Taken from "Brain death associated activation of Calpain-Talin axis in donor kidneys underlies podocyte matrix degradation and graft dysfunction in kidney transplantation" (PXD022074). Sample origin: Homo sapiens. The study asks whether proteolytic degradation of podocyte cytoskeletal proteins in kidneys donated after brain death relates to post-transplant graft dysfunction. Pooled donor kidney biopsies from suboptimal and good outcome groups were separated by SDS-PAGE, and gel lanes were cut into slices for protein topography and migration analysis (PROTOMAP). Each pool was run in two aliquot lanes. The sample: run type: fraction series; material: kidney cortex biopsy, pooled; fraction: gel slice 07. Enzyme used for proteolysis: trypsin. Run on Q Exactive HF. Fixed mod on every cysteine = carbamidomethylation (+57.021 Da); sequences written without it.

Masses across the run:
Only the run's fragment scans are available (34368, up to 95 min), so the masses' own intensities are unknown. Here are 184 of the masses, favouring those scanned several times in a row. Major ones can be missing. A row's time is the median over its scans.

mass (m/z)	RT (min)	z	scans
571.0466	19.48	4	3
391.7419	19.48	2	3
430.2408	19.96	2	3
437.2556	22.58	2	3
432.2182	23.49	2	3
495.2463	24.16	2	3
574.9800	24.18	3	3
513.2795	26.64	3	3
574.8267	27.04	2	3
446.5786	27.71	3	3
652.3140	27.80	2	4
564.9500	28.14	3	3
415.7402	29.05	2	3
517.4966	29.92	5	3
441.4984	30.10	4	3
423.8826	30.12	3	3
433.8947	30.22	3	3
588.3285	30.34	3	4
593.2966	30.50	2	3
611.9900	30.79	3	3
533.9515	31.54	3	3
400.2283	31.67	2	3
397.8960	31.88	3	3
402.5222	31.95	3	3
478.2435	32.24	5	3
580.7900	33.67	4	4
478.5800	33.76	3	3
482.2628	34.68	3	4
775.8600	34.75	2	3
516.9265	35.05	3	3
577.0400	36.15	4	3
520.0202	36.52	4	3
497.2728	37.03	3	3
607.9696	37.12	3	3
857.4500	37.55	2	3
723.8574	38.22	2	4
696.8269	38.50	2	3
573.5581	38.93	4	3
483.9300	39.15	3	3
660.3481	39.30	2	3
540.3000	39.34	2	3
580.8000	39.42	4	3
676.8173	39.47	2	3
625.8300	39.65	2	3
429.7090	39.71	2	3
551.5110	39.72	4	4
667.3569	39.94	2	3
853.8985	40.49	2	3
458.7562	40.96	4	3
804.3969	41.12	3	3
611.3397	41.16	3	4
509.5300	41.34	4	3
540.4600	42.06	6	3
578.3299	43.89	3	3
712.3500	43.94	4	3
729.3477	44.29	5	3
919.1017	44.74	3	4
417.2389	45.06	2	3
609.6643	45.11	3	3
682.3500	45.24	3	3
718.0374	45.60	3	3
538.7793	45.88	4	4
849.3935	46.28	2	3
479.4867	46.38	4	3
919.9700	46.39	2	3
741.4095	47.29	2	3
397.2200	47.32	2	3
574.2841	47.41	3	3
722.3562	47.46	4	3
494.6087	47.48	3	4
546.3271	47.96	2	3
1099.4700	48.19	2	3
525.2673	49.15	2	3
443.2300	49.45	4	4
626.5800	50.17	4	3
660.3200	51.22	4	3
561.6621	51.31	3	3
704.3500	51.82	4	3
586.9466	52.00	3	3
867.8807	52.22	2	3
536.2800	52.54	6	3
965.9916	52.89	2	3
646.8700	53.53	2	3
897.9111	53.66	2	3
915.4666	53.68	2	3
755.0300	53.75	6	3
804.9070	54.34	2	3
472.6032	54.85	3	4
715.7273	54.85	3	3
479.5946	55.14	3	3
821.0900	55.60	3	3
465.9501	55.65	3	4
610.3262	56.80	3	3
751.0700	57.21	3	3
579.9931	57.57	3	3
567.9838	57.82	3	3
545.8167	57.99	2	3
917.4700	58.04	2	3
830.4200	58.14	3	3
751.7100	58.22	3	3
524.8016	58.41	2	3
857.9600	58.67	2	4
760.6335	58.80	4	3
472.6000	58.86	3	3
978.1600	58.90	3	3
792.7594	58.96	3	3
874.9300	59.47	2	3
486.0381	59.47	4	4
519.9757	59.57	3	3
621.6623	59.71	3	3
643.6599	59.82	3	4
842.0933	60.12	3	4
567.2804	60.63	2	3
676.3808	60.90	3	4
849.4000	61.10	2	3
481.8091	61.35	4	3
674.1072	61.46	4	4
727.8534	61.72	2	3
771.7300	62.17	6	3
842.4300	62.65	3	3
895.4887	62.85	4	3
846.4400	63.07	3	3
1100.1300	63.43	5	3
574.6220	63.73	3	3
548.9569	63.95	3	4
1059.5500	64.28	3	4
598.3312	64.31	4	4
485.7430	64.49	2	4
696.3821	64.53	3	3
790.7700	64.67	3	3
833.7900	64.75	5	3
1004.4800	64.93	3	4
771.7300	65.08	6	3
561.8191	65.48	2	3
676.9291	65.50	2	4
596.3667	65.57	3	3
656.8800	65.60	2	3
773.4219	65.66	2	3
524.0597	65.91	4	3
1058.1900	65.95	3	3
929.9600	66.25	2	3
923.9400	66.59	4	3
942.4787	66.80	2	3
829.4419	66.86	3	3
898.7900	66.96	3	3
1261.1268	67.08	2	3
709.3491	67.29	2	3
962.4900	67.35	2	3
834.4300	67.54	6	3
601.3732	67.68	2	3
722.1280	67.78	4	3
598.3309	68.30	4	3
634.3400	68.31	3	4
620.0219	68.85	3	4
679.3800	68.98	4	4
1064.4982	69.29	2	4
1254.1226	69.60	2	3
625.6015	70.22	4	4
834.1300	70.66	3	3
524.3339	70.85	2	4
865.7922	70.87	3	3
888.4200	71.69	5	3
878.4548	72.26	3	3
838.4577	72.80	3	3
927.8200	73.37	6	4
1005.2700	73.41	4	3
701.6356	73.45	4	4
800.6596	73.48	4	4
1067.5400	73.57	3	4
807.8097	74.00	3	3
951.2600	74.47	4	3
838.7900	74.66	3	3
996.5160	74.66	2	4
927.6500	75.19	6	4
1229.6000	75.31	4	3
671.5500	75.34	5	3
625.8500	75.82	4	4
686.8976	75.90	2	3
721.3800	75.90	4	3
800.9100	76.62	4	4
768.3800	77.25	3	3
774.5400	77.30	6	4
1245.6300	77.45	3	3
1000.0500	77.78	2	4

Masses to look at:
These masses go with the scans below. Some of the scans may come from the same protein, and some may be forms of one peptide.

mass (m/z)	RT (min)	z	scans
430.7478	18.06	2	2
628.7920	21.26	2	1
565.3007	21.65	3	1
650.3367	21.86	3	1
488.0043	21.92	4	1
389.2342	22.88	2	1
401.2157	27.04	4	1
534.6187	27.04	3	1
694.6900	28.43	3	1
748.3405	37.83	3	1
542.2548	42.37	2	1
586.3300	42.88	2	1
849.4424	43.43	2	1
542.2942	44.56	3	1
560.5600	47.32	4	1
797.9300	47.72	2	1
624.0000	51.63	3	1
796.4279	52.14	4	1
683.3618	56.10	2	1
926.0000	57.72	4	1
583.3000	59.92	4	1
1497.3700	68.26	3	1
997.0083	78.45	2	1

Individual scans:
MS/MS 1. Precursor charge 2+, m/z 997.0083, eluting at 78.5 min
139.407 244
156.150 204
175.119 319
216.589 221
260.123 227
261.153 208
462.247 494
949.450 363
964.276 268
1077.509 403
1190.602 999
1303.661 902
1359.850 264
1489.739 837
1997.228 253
Fragment annotation: {"y1 +R": 175.12, "y3 +TW": 462.25, "y7": 949.45, "y8 +Q": 1077.51, "y9 +L": 1190.60, "y10 +L": 1303.66, "y11 +W": 1489.74, "b3 +TAS": 260.12}
What it could be:
1. TASMLWLLQQEMVTWR (very high, 99%)
From: Nuclear pore complex protein Nup107 (NUP107, P57740)

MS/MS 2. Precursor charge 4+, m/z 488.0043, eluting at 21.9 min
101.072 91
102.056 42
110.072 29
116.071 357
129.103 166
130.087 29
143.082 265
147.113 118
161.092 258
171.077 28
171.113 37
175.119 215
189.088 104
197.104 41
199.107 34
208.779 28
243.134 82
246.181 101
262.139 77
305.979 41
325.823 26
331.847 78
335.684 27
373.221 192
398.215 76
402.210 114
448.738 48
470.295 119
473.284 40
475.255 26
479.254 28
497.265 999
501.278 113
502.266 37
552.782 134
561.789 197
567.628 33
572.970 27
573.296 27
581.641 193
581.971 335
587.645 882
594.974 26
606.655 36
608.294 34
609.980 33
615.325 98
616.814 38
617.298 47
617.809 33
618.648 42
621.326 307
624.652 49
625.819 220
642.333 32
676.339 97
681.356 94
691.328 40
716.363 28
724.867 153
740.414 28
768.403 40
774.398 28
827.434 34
Fragment annotation: {"y1 +R": 175.12, "y3 +PT": 373.22, "y4 +E": 502.27, "y6++ +HR": 398.22, "y7++ +T": 448.74, "y8++ +P": 497.27, "y8+++": 331.85, "y9++ +E": 561.79, "y10++ +Q": 625.82, "y11++ +T": 676.34, "y12++ +P": 724.87, "y13++ +V": 774.40, "y15+++ +GR": 587.65, "y16+++ +T": 621.33, "b2 +ST": 189.09, "b4 +GR": 402.21, "b5 +V": 501.28, "b8 +PTQ": 827.43, "y9-H2O++": 552.78, "y10-H2O++": 616.81, "y10-NH3++": 617.30, "y12-NH3++": 716.36, "b2-H2O": 171.08, "a2": 161.09, "a5": 473.28, "int(PT-CO)": 171.11, "int(PT)": 199.11, "Q immonium": 101.07, "E immonium": 102.06, "H immonium": 110.07}
What it could be:
1. STGRVPTQEPTHREPTR (very high, 99%)
From: KN motif and ankyrin repeat domain-containing protein 2 (KANK2, Q63ZY3)

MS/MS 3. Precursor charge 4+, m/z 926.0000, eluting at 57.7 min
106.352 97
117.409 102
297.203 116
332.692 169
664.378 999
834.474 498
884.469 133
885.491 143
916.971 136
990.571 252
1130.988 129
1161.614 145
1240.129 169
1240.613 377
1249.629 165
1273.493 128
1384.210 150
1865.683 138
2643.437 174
Fragment annotation: {"y6": 664.38, "y6++": 332.69, "y8 +GL": 834.47, "y10 +GV": 990.57, "b17++": 884.47, "b26-H2O++": 1240.13, "b26-NH3++": 1240.61}
What it could be:
1. RRLEDQAATPTGLGSLTPSAAGSTASLVGVGLPPPTPR with an M+2 precursor (low, 50%)
2. RRLEDQ(deam)AATPTGLGSLTPSAAGSTASLVGVGLPPPTPR with an M+1 precursor (very low, 5%)
3. something else (low, 45%)
Either deamidation, or the instrument picked a heavier isotope.
From: KN motif and ankyrin repeat domain-containing protein 2 (KANK2, Q63ZY3), if the peptide is right

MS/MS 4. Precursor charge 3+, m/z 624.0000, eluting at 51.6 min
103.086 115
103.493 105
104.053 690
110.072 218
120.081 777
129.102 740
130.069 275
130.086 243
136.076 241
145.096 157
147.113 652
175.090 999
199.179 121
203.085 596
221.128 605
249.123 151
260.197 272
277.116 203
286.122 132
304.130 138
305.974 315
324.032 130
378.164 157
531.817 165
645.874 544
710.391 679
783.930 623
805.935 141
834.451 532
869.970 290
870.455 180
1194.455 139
Fragment annotation: {"y1 +K": 147.11, "y2 +I": 260.20, "y8++": 531.82, "y10++ +ID": 645.87, "y11++ +E": 710.39, "y12++ +F": 783.93, "y13++ +T": 834.45, "y14++ +A": 869.97, "b2 +MA": 203.09, "b3 +T": 304.13, "y1-H2O": 129.10, "y1-NH3": 130.09, "b3-H2O": 286.12, "a2": 175.09, "int(TF-CO)": 221.13, "int(TF)": 249.12, "int(FE)": 277.12, "int(TFE)": 378.16, "M immonium": 104.05, "F immonium": 120.08}
What it could be:
1. MATFEIDEKRFEIIK (very high, 99%)
From: Insulin-degrading enzyme (IDE, P14735)

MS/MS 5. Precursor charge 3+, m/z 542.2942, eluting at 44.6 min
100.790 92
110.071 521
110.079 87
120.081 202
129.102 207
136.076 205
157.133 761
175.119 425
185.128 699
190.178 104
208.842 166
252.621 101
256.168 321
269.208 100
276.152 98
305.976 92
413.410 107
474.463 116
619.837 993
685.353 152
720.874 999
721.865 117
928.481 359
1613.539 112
Fragment annotation: {"y1 +R": 175.12, "y8": 928.48, "y11++ +PGR": 619.84, "y12++ +M": 685.35, "y13++ +A": 720.87, "b2 +AL": 185.13, "b3 +A": 256.17, "a2": 157.13, "F immonium": 120.08}
What it could be:
1. ALAMPGRPESPPVFR (high, 90%)
From: KN motif and ankyrin repeat domain-containing protein 2 (KANK2, Q63ZY3)

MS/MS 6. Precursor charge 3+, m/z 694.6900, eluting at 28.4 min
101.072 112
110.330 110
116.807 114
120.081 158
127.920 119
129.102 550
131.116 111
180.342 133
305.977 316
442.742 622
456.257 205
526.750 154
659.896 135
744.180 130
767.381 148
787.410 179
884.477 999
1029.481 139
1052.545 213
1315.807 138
Fragment annotation: no ion series assigned
What it could be: no peptide assigned

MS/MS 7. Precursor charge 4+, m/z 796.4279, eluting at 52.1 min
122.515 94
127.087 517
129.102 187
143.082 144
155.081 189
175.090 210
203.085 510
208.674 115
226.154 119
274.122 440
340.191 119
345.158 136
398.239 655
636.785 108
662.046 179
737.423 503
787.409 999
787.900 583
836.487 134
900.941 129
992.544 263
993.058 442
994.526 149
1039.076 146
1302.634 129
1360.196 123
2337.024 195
Fragment annotation: {"y4": 398.24, "y7 +PLE": 737.42, "y8 +V": 836.49, "y20+++": 662.05, "b2 +AM": 203.09, "b3 +A": 274.12, "b4 +A": 345.16, "y1-H2O": 129.10, "y2-H2O": 226.15, "a2": 175.09, "int(GP-CO)": 127.09, "int(AA)": 143.08, "int(GP)": 155.08}
What it could be:
1. AMAAAAQDKGQVGPGAGPLELEGVKVPLEPGPK (low, 60%)
2. something else (low, 40%)
From: Vasorin (VASN, Q6EMK4), if the peptide is right

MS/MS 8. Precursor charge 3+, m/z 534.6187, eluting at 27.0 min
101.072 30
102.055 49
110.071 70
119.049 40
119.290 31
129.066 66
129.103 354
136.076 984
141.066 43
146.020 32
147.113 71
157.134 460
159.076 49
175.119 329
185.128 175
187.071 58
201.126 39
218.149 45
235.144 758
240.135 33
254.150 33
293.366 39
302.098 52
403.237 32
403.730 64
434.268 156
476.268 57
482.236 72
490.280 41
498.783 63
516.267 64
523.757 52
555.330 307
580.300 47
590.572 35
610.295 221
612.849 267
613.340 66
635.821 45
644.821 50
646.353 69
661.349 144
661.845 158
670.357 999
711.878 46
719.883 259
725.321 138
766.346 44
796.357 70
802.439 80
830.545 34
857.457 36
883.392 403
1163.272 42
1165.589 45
Fragment annotation: {"y1 +R": 175.12, "y7++": 434.27, "y8++ +E": 498.78, "y9++ +I": 555.33, "y10++ +D": 612.85, "y11++ +D": 670.36, "y12++ +V": 719.88, "y8-NH3++": 490.28, "y11-H2O++": 661.35, "y11-NH3++": 661.85, "a2": 235.14, "E immonium": 102.06, "H immonium": 110.07, "Y immonium": 136.08}
What it could be:
1. YVDDIEKGHTLRR (very high, 99%)
From: KN motif and ankyrin repeat domain-containing protein 2 (KANK2, Q63ZY3)

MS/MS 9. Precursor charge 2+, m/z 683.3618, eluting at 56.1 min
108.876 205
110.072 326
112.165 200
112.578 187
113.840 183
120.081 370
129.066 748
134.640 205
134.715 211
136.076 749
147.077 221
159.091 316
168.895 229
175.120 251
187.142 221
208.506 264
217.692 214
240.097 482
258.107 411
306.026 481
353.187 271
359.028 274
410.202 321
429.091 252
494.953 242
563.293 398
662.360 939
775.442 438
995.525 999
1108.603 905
Fragment annotation: {"y1 +R": 175.12, "y5": 563.29, "y6 +V": 662.36, "y7 +I": 775.44, "y9 +GY": 995.53, "y10 +L": 1108.60, "b2 +EQ": 258.11, "b2-H2O": 240.10, "b3-H2O": 353.19, "b4-H2O": 410.20, "F immonium": 120.08, "Y immonium": 136.08}
What it could be:
1. EQLGYIVFSGPR (very high, 99%)
From: Insulin-degrading enzyme (IDE, P14735)

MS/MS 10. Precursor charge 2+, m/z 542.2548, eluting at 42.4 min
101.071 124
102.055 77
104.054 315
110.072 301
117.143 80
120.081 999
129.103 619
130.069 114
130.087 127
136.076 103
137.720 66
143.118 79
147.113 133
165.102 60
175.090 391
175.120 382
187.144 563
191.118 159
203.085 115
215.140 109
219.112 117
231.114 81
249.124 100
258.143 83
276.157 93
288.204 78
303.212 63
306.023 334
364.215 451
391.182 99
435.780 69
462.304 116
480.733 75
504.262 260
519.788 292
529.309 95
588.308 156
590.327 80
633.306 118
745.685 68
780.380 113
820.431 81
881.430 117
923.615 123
Fragment annotation: {"y1 +K": 147.11, "y2 +E": 276.16, "y3 +D": 391.18, "y4 +I": 504.26, "y5 +E": 633.31, "y6 +F": 780.38, "y7 +T": 881.43, "b2 +MA": 203.09, "y1-H2O": 129.10, "y1-NH3": 130.09, "y2-H2O": 258.14, "a2": 175.09, "E immonium": 102.06, "M immonium": 104.05, "F immonium": 120.08}
What it could be:
1. MATFEIDEK (very high, 99%)
From: Insulin-degrading enzyme (IDE, P14735)

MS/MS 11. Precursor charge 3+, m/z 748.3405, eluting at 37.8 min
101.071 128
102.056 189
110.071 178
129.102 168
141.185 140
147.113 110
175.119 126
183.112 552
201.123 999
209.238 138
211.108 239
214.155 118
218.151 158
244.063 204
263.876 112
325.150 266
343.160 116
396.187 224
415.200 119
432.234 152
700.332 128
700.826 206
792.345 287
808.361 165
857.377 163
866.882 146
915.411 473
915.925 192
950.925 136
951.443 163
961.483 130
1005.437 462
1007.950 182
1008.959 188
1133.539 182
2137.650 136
Fragment annotation: {"y1 +R": 175.12, "y3 +AW": 432.23, "y6 +MND": 792.35, "y8 +NV": 1005.44, "y9 +K": 1133.54, "y11++ +HE": 700.33, "y13++ +SE": 808.36, "y15++ +VD": 915.41, "y16++ +A": 950.93, "y17++ +N": 1007.95, "b3 +EVN": 343.16, "y14-NH3++": 857.38, "b2-H2O": 211.11, "b3-H2O": 325.15, "b4-H2O": 396.19, "a1": 102.06, "a2": 201.12, "H immonium": 110.07}
What it could be:
1. EVNAVDSEHEKNVMNDAWR (very high, 99%)
From: Insulin-degrading enzyme (IDE, P14735)

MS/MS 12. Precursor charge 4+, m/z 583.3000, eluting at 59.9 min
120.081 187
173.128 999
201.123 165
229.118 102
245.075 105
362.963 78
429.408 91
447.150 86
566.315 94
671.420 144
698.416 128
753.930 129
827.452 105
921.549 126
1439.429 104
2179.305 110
Fragment annotation: {"y6": 671.42, "y12++": 698.42, "y14++ +EE": 827.45, "b2 +SI": 201.12, "y13-H2O++": 753.93, "a2": 173.13, "int(ED)": 245.08, "F immonium": 120.08}
What it could be:
1. SIEDMTEEAFQKHIQALAIR (high, 90%)
From: Insulin-degrading enzyme (IDE, P14735)

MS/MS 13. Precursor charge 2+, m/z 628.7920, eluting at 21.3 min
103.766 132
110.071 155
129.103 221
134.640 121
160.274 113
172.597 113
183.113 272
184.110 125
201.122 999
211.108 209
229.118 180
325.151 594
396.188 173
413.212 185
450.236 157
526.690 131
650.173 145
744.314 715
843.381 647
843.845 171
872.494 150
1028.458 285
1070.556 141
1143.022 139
Fragment annotation: {"y3 +HEK": 413.21, "y6 +DSE": 744.31, "y7 +V": 843.38, "y9 +NA": 1028.46, "b2 +EV": 229.12, "y1-H2O": 129.10, "b2-H2O": 211.11, "b3-H2O": 325.15, "b4-H2O": 396.19, "a2": 201.12, "H immonium": 110.07}
What it could be:
1. EVNAVDSEHEK (high, 90%)
From: Insulin-degrading enzyme (IDE, P14735)

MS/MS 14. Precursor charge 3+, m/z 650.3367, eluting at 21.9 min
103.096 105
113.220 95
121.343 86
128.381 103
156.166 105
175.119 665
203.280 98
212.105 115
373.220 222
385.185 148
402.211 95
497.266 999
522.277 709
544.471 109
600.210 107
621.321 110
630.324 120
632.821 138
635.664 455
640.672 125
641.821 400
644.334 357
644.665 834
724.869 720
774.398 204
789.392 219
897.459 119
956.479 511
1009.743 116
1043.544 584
The same neutral mass as scan 2, at another charge and at about the same time. Recurring here: scan 2's b4, y1, y3, y8++, y12++ and y13++.
Fragment annotation: {"y1 +R": 175.12, "y3 +PT": 373.22, "y8++": 497.27, "y12++": 724.87, "y13++ +V": 774.40, "b4": 402.21, "b9": 956.48, "b4-NH3": 385.19, "precursor-H2O+++": 644.33, "precursor-NH3+++": 644.67}
What it could be:
1. STGRVPTQEPTHREPTR (high, 90%)
From: KN motif and ankyrin repeat domain-containing protein 2 (KANK2, Q63ZY3)

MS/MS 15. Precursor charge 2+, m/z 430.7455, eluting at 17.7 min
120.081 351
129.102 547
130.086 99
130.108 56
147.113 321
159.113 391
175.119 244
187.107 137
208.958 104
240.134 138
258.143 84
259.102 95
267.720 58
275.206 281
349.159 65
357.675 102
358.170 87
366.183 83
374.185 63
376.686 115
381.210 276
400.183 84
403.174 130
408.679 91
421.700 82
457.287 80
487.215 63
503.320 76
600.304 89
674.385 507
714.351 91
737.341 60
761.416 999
Fragment annotation: {"y1 +K": 147.11, "y2 +K": 275.21, "y4 +VE": 503.32, "y6 +GN": 674.39, "y7 +S": 761.42, "y7++": 381.21, "b2 +VS": 187.11, "b4 +GN": 358.17, "y1-H2O": 129.10, "y1-NH3": 130.09, "a2": 159.11, "int(EK-H2O)": 240.13, "int(EK)": 258.14, "int(SGN)": 259.10, "int(GNVE)": 400.18}
What it could be:
1. VSGNVEKK (very high, 99%)
From: Exportin-2 (CSE1L, P55060)

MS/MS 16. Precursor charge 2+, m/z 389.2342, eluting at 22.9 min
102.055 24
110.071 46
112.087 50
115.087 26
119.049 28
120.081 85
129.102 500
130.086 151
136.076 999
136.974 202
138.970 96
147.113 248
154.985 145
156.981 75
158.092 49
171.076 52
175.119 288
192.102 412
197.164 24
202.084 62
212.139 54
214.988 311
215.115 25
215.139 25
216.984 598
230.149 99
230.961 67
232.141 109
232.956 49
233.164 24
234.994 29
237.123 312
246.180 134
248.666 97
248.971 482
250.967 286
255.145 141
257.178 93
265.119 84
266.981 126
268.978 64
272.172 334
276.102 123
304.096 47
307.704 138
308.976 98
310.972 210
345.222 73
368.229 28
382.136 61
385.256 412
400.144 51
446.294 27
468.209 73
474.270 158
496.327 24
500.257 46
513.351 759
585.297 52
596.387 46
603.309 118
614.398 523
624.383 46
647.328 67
Fragment annotation: no ion series assigned
What it could be: no confident match

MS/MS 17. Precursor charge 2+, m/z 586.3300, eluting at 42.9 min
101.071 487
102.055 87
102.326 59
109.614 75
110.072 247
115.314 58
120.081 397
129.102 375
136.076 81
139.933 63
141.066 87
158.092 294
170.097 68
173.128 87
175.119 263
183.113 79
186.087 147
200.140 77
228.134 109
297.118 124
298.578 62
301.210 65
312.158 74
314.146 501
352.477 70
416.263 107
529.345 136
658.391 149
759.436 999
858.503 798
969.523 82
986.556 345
Fragment annotation: {"y1 +R": 175.12, "y3 +LQ": 416.26, "y4 +L": 529.35, "y5 +E": 658.39, "y6 +T": 759.44, "y7 +V": 858.50, "y8 +Q": 986.56, "b2 +NA": 186.09, "b3 +Q": 314.15, "b3-NH3": 297.12, "a2": 158.09, "int(QV-CO)": 200.14, "int(QV)": 228.13, "Q immonium": 101.07, "E immonium": 102.06}
What it could be:
1. NAQVTELLQR (high, 90%)
From: Signal transducer and activator of transcription 2 (STAT2, P52630)

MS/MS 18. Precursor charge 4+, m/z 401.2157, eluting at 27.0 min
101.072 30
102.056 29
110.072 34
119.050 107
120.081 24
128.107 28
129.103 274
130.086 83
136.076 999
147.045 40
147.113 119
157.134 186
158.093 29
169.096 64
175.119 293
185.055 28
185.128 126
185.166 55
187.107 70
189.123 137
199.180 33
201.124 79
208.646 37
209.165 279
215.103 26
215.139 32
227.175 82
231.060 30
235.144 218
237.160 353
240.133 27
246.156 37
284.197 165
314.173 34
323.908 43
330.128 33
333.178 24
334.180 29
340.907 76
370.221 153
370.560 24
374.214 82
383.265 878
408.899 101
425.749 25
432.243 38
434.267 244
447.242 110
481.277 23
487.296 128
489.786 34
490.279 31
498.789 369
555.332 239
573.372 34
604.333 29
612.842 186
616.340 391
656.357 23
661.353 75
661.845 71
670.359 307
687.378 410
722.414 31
Same neutral mass as scan 8, in a different charge state and at about the same time. Recurring here: scan 8's y1, y7++, y8++, y9++, y10++ and y11++.
Fragment annotation: {"y1 +R": 175.12, "y6++": 370.22, "y7++ +K": 434.27, "y8++ +E": 498.79, "y9++ +I": 555.33, "y9+++": 370.56, "y10++ +D": 612.84, "y10+++": 408.90, "y11++ +D": 670.36, "y11+++": 447.24, "y1-NH3": 158.09, "y6-NH3": 722.41, "y8-H2O++": 489.79, "y8-NH3++": 490.28, "y10-NH3++": 604.33, "y11-H2O++": 661.35, "y11-NH3++": 661.85, "a2": 235.14, "int(VD-CO)": 187.11, "int(VD)": 215.10, "int(TL)": 215.14, "int(DD)": 231.06, "int(VDD)": 330.13, "E immonium": 102.06, "H immonium": 110.07, "Y immonium": 136.08}
What it could be:
1. YVDDIEKGHTLRR (very high, 99%)
From: KN motif and ankyrin repeat domain-containing protein 2 (KANK2, Q63ZY3)

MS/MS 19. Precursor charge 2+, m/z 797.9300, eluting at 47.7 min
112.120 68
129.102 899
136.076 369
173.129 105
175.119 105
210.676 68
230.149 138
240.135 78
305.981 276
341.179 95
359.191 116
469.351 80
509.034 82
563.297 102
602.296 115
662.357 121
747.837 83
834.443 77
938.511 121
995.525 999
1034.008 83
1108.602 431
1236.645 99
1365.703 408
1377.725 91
Against scan 9, this peptide measures about 229.14 Da heavier. The peaks in common include that scan's y1, y5, y6, y9 and y10.
Fragment annotation: {"y1 +R": 175.12, "y5": 563.30, "y6 +V": 662.36, "y8 +YI": 938.51, "y9 +G": 995.53, "y10 +L": 1108.60, "y12 +EQ": 1365.70, "b2 +TK": 230.15, "b3 +E": 359.19, "b3-H2O": 341.18, "Y immonium": 136.08}
What it could be:
1. TKEQLGYIVFSGPR (very high, 99%)
From: Insulin-degrading enzyme (IDE, P14735)

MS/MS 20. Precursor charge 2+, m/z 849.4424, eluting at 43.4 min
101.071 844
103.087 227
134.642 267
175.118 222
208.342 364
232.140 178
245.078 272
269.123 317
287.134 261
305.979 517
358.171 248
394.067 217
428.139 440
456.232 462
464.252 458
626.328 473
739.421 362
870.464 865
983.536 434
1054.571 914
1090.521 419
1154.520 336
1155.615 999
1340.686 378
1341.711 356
Fragment annotation: {"y1 +R": 175.12, "y2 +G": 232.14, "y4 +SH": 456.23, "y6 +AV": 626.33, "y7 +L": 739.42, "y8 +M": 870.46, "y9 +L": 983.54, "y10 +A": 1054.57, "y11 +T": 1155.62, "y13 +GQ": 1340.69, "b3 +ASQ": 287.13, "b4 +A": 358.17, "b3-H2O": 269.12, "Q immonium": 101.07}
What it could be:
1. ASQAGQTALMLAVSHGR (very high, 99%)
From: KN motif and ankyrin repeat domain-containing protein 2 (KANK2, Q63ZY3) (or a close relative)

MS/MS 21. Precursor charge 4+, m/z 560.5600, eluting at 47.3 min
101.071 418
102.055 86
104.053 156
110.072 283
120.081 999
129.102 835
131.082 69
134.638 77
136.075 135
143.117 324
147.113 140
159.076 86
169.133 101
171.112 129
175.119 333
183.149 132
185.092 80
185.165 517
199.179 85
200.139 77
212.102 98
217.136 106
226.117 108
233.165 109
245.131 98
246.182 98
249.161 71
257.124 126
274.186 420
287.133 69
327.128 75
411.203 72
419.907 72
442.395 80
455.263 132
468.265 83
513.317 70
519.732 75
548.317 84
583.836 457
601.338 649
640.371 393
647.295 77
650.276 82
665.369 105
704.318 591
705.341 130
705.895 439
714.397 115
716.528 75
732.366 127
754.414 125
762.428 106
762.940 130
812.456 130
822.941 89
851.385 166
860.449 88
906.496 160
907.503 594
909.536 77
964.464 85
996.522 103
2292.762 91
Fragment annotation: {"y1 +K": 147.11, "y2 +V": 246.18, "y8": 909.54, "y8++": 455.26, "y10++ +VS": 548.32, "y11++ +A": 583.84, "y12++ +L": 640.37, "y13++ +M": 705.90, "y14++ +L": 762.43, "b2 +AS": 159.08, "b3 +Q": 287.13, "y1-H2O": 129.10, "a2": 131.08, "int(QAG)": 257.12, "Q immonium": 101.07, "M immonium": 104.05, "H immonium": 110.07}
What it could be:
1. ASQAGQTALMLAVSHGRVDVVK with an M+1 precursor (high, 90%)
From: KN motif and ankyrin repeat domain-containing protein 2 (KANK2, Q63ZY3)

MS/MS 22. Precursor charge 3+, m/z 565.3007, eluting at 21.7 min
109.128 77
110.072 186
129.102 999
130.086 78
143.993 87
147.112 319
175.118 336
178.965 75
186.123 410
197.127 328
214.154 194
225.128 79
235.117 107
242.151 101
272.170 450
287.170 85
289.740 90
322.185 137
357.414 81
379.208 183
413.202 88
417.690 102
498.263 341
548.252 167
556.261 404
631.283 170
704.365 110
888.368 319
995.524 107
Fragment annotation: {"y1 +K": 147.11, "y8": 995.52, "y8++": 498.26, "y12++": 704.37, "b2 +GK": 186.12, "b3 +T": 287.17, "y1-H2O": 129.10, "y1-NH3": 130.09, "int(PSLD)": 413.20, "H immonium": 110.07}
What it could be:
1. GKTPSLDPHQTKEQK (high, 85%)
2. something else (very low, 15%)
From: Signal transducer and activator of transcription 2 (STAT2, P52630)

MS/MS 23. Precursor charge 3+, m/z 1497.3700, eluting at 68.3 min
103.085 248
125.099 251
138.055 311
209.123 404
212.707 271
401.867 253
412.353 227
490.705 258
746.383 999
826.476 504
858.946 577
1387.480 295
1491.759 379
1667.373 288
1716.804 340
Fragment annotation: {"y12": 1491.76, "y12++": 746.38, "y14++ +PQ": 858.95}
What it could be:
1. EMDSCPVVGEFPCQNDINLSQAPALPQPEVIQNMTEFKR with an M+1 precursor (very low, 35%)
2. EMDSCPVVGEFPCQN(deam)DINLSQAPALPQPEVIQNMTEFKR (very low, 10%)
3. EMDSCPVVGEFPCQNDIN(deam)LSQAPALPQPEVIQNMTEFKR (very low, 10%)
4. something else (low, 45%)
Either deamidation, or the instrument picked a heavier isotope.
From: Insulin-degrading enzyme (IDE, P14735), if the peptide is right

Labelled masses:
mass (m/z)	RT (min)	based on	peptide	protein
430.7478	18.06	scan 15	VSGNVEKK	CSE1L
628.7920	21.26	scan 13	EVNAVDSEHEK	IDE
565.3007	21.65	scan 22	GKTPSLDPHQTKEQK	STAT2
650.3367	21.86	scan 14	STGRVPTQEPTHREPTR	KANK2
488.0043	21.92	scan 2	STGRVPTQEPTHREPTR	KANK2
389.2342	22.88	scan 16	no label	-
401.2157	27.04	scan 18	YVDDIEKGHTLRR	KANK2
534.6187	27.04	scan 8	YVDDIEKGHTLRR	KANK2
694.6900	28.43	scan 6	no label	-
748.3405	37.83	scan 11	EVNAVDSEHEKNVMNDAWR	IDE
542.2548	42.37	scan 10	MATFEIDEK	IDE
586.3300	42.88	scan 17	NAQVTELLQR	STAT2
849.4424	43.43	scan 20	ASQAGQTALMLAVSHGR	KANK2 (or a close relative)
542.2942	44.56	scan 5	ALAMPGRPESPPVFR	KANK2
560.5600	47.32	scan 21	ASQAGQTALMLAVSHGRVDVVK with an M+1 precursor	KANK2
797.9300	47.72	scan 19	TKEQLGYIVFSGPR	IDE
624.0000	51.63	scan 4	MATFEIDEKRFEIIK	IDE
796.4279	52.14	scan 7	AMAAAAQDKGQVGPGAGPLELEGVKVPLEPGPK (uncertain)	VASN, if the peptide is right
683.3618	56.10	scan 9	EQLGYIVFSGPR	IDE
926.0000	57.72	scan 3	RRLEDQAATPTGLGSLTPSAAGSTASLVGVGLPPPTPR with an M+2 precursor (uncertain)	KANK2, if the peptide is right
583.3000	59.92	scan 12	SIEDMTEEAFQKHIQALAIR	IDE
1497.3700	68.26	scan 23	EMDSCPVVGEFPCQNDINLSQAPALPQPEVIQNMTEFKR with an M+1 precursor (only a guess)	IDE, if the peptide is right
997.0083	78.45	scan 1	TASMLWLLQQEMVTWR	NUP107

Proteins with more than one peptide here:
- Scans 2, 5, 8, 14, 18, 20 and 21: 5 peptides of KN motif and ankyrin repeat domain-containing protein 2 (KANK2, Q63ZY3). These scans cover residues 49-61, 366-380, 443-459 and 735-756 of its 851 residues. 1 of the peptides could also come from a close relative. Scan 3 may belong here too.
- Scans 4, 9, 10, 11, 12, 13 and 19: 7 peptides of Insulin-degrading enzyme (IDE, P14735). These scans cover residues 182-200, 649-663, 825-838 and 873-892 of its 1019 residues. Scan 23 may belong here too.
- Scans 17 and 22: 2 peptides of Signal transducer and activator of transcription 2 (STAT2, P52630). These scans cover residues 183-197 and 301-310 of its 851 residues.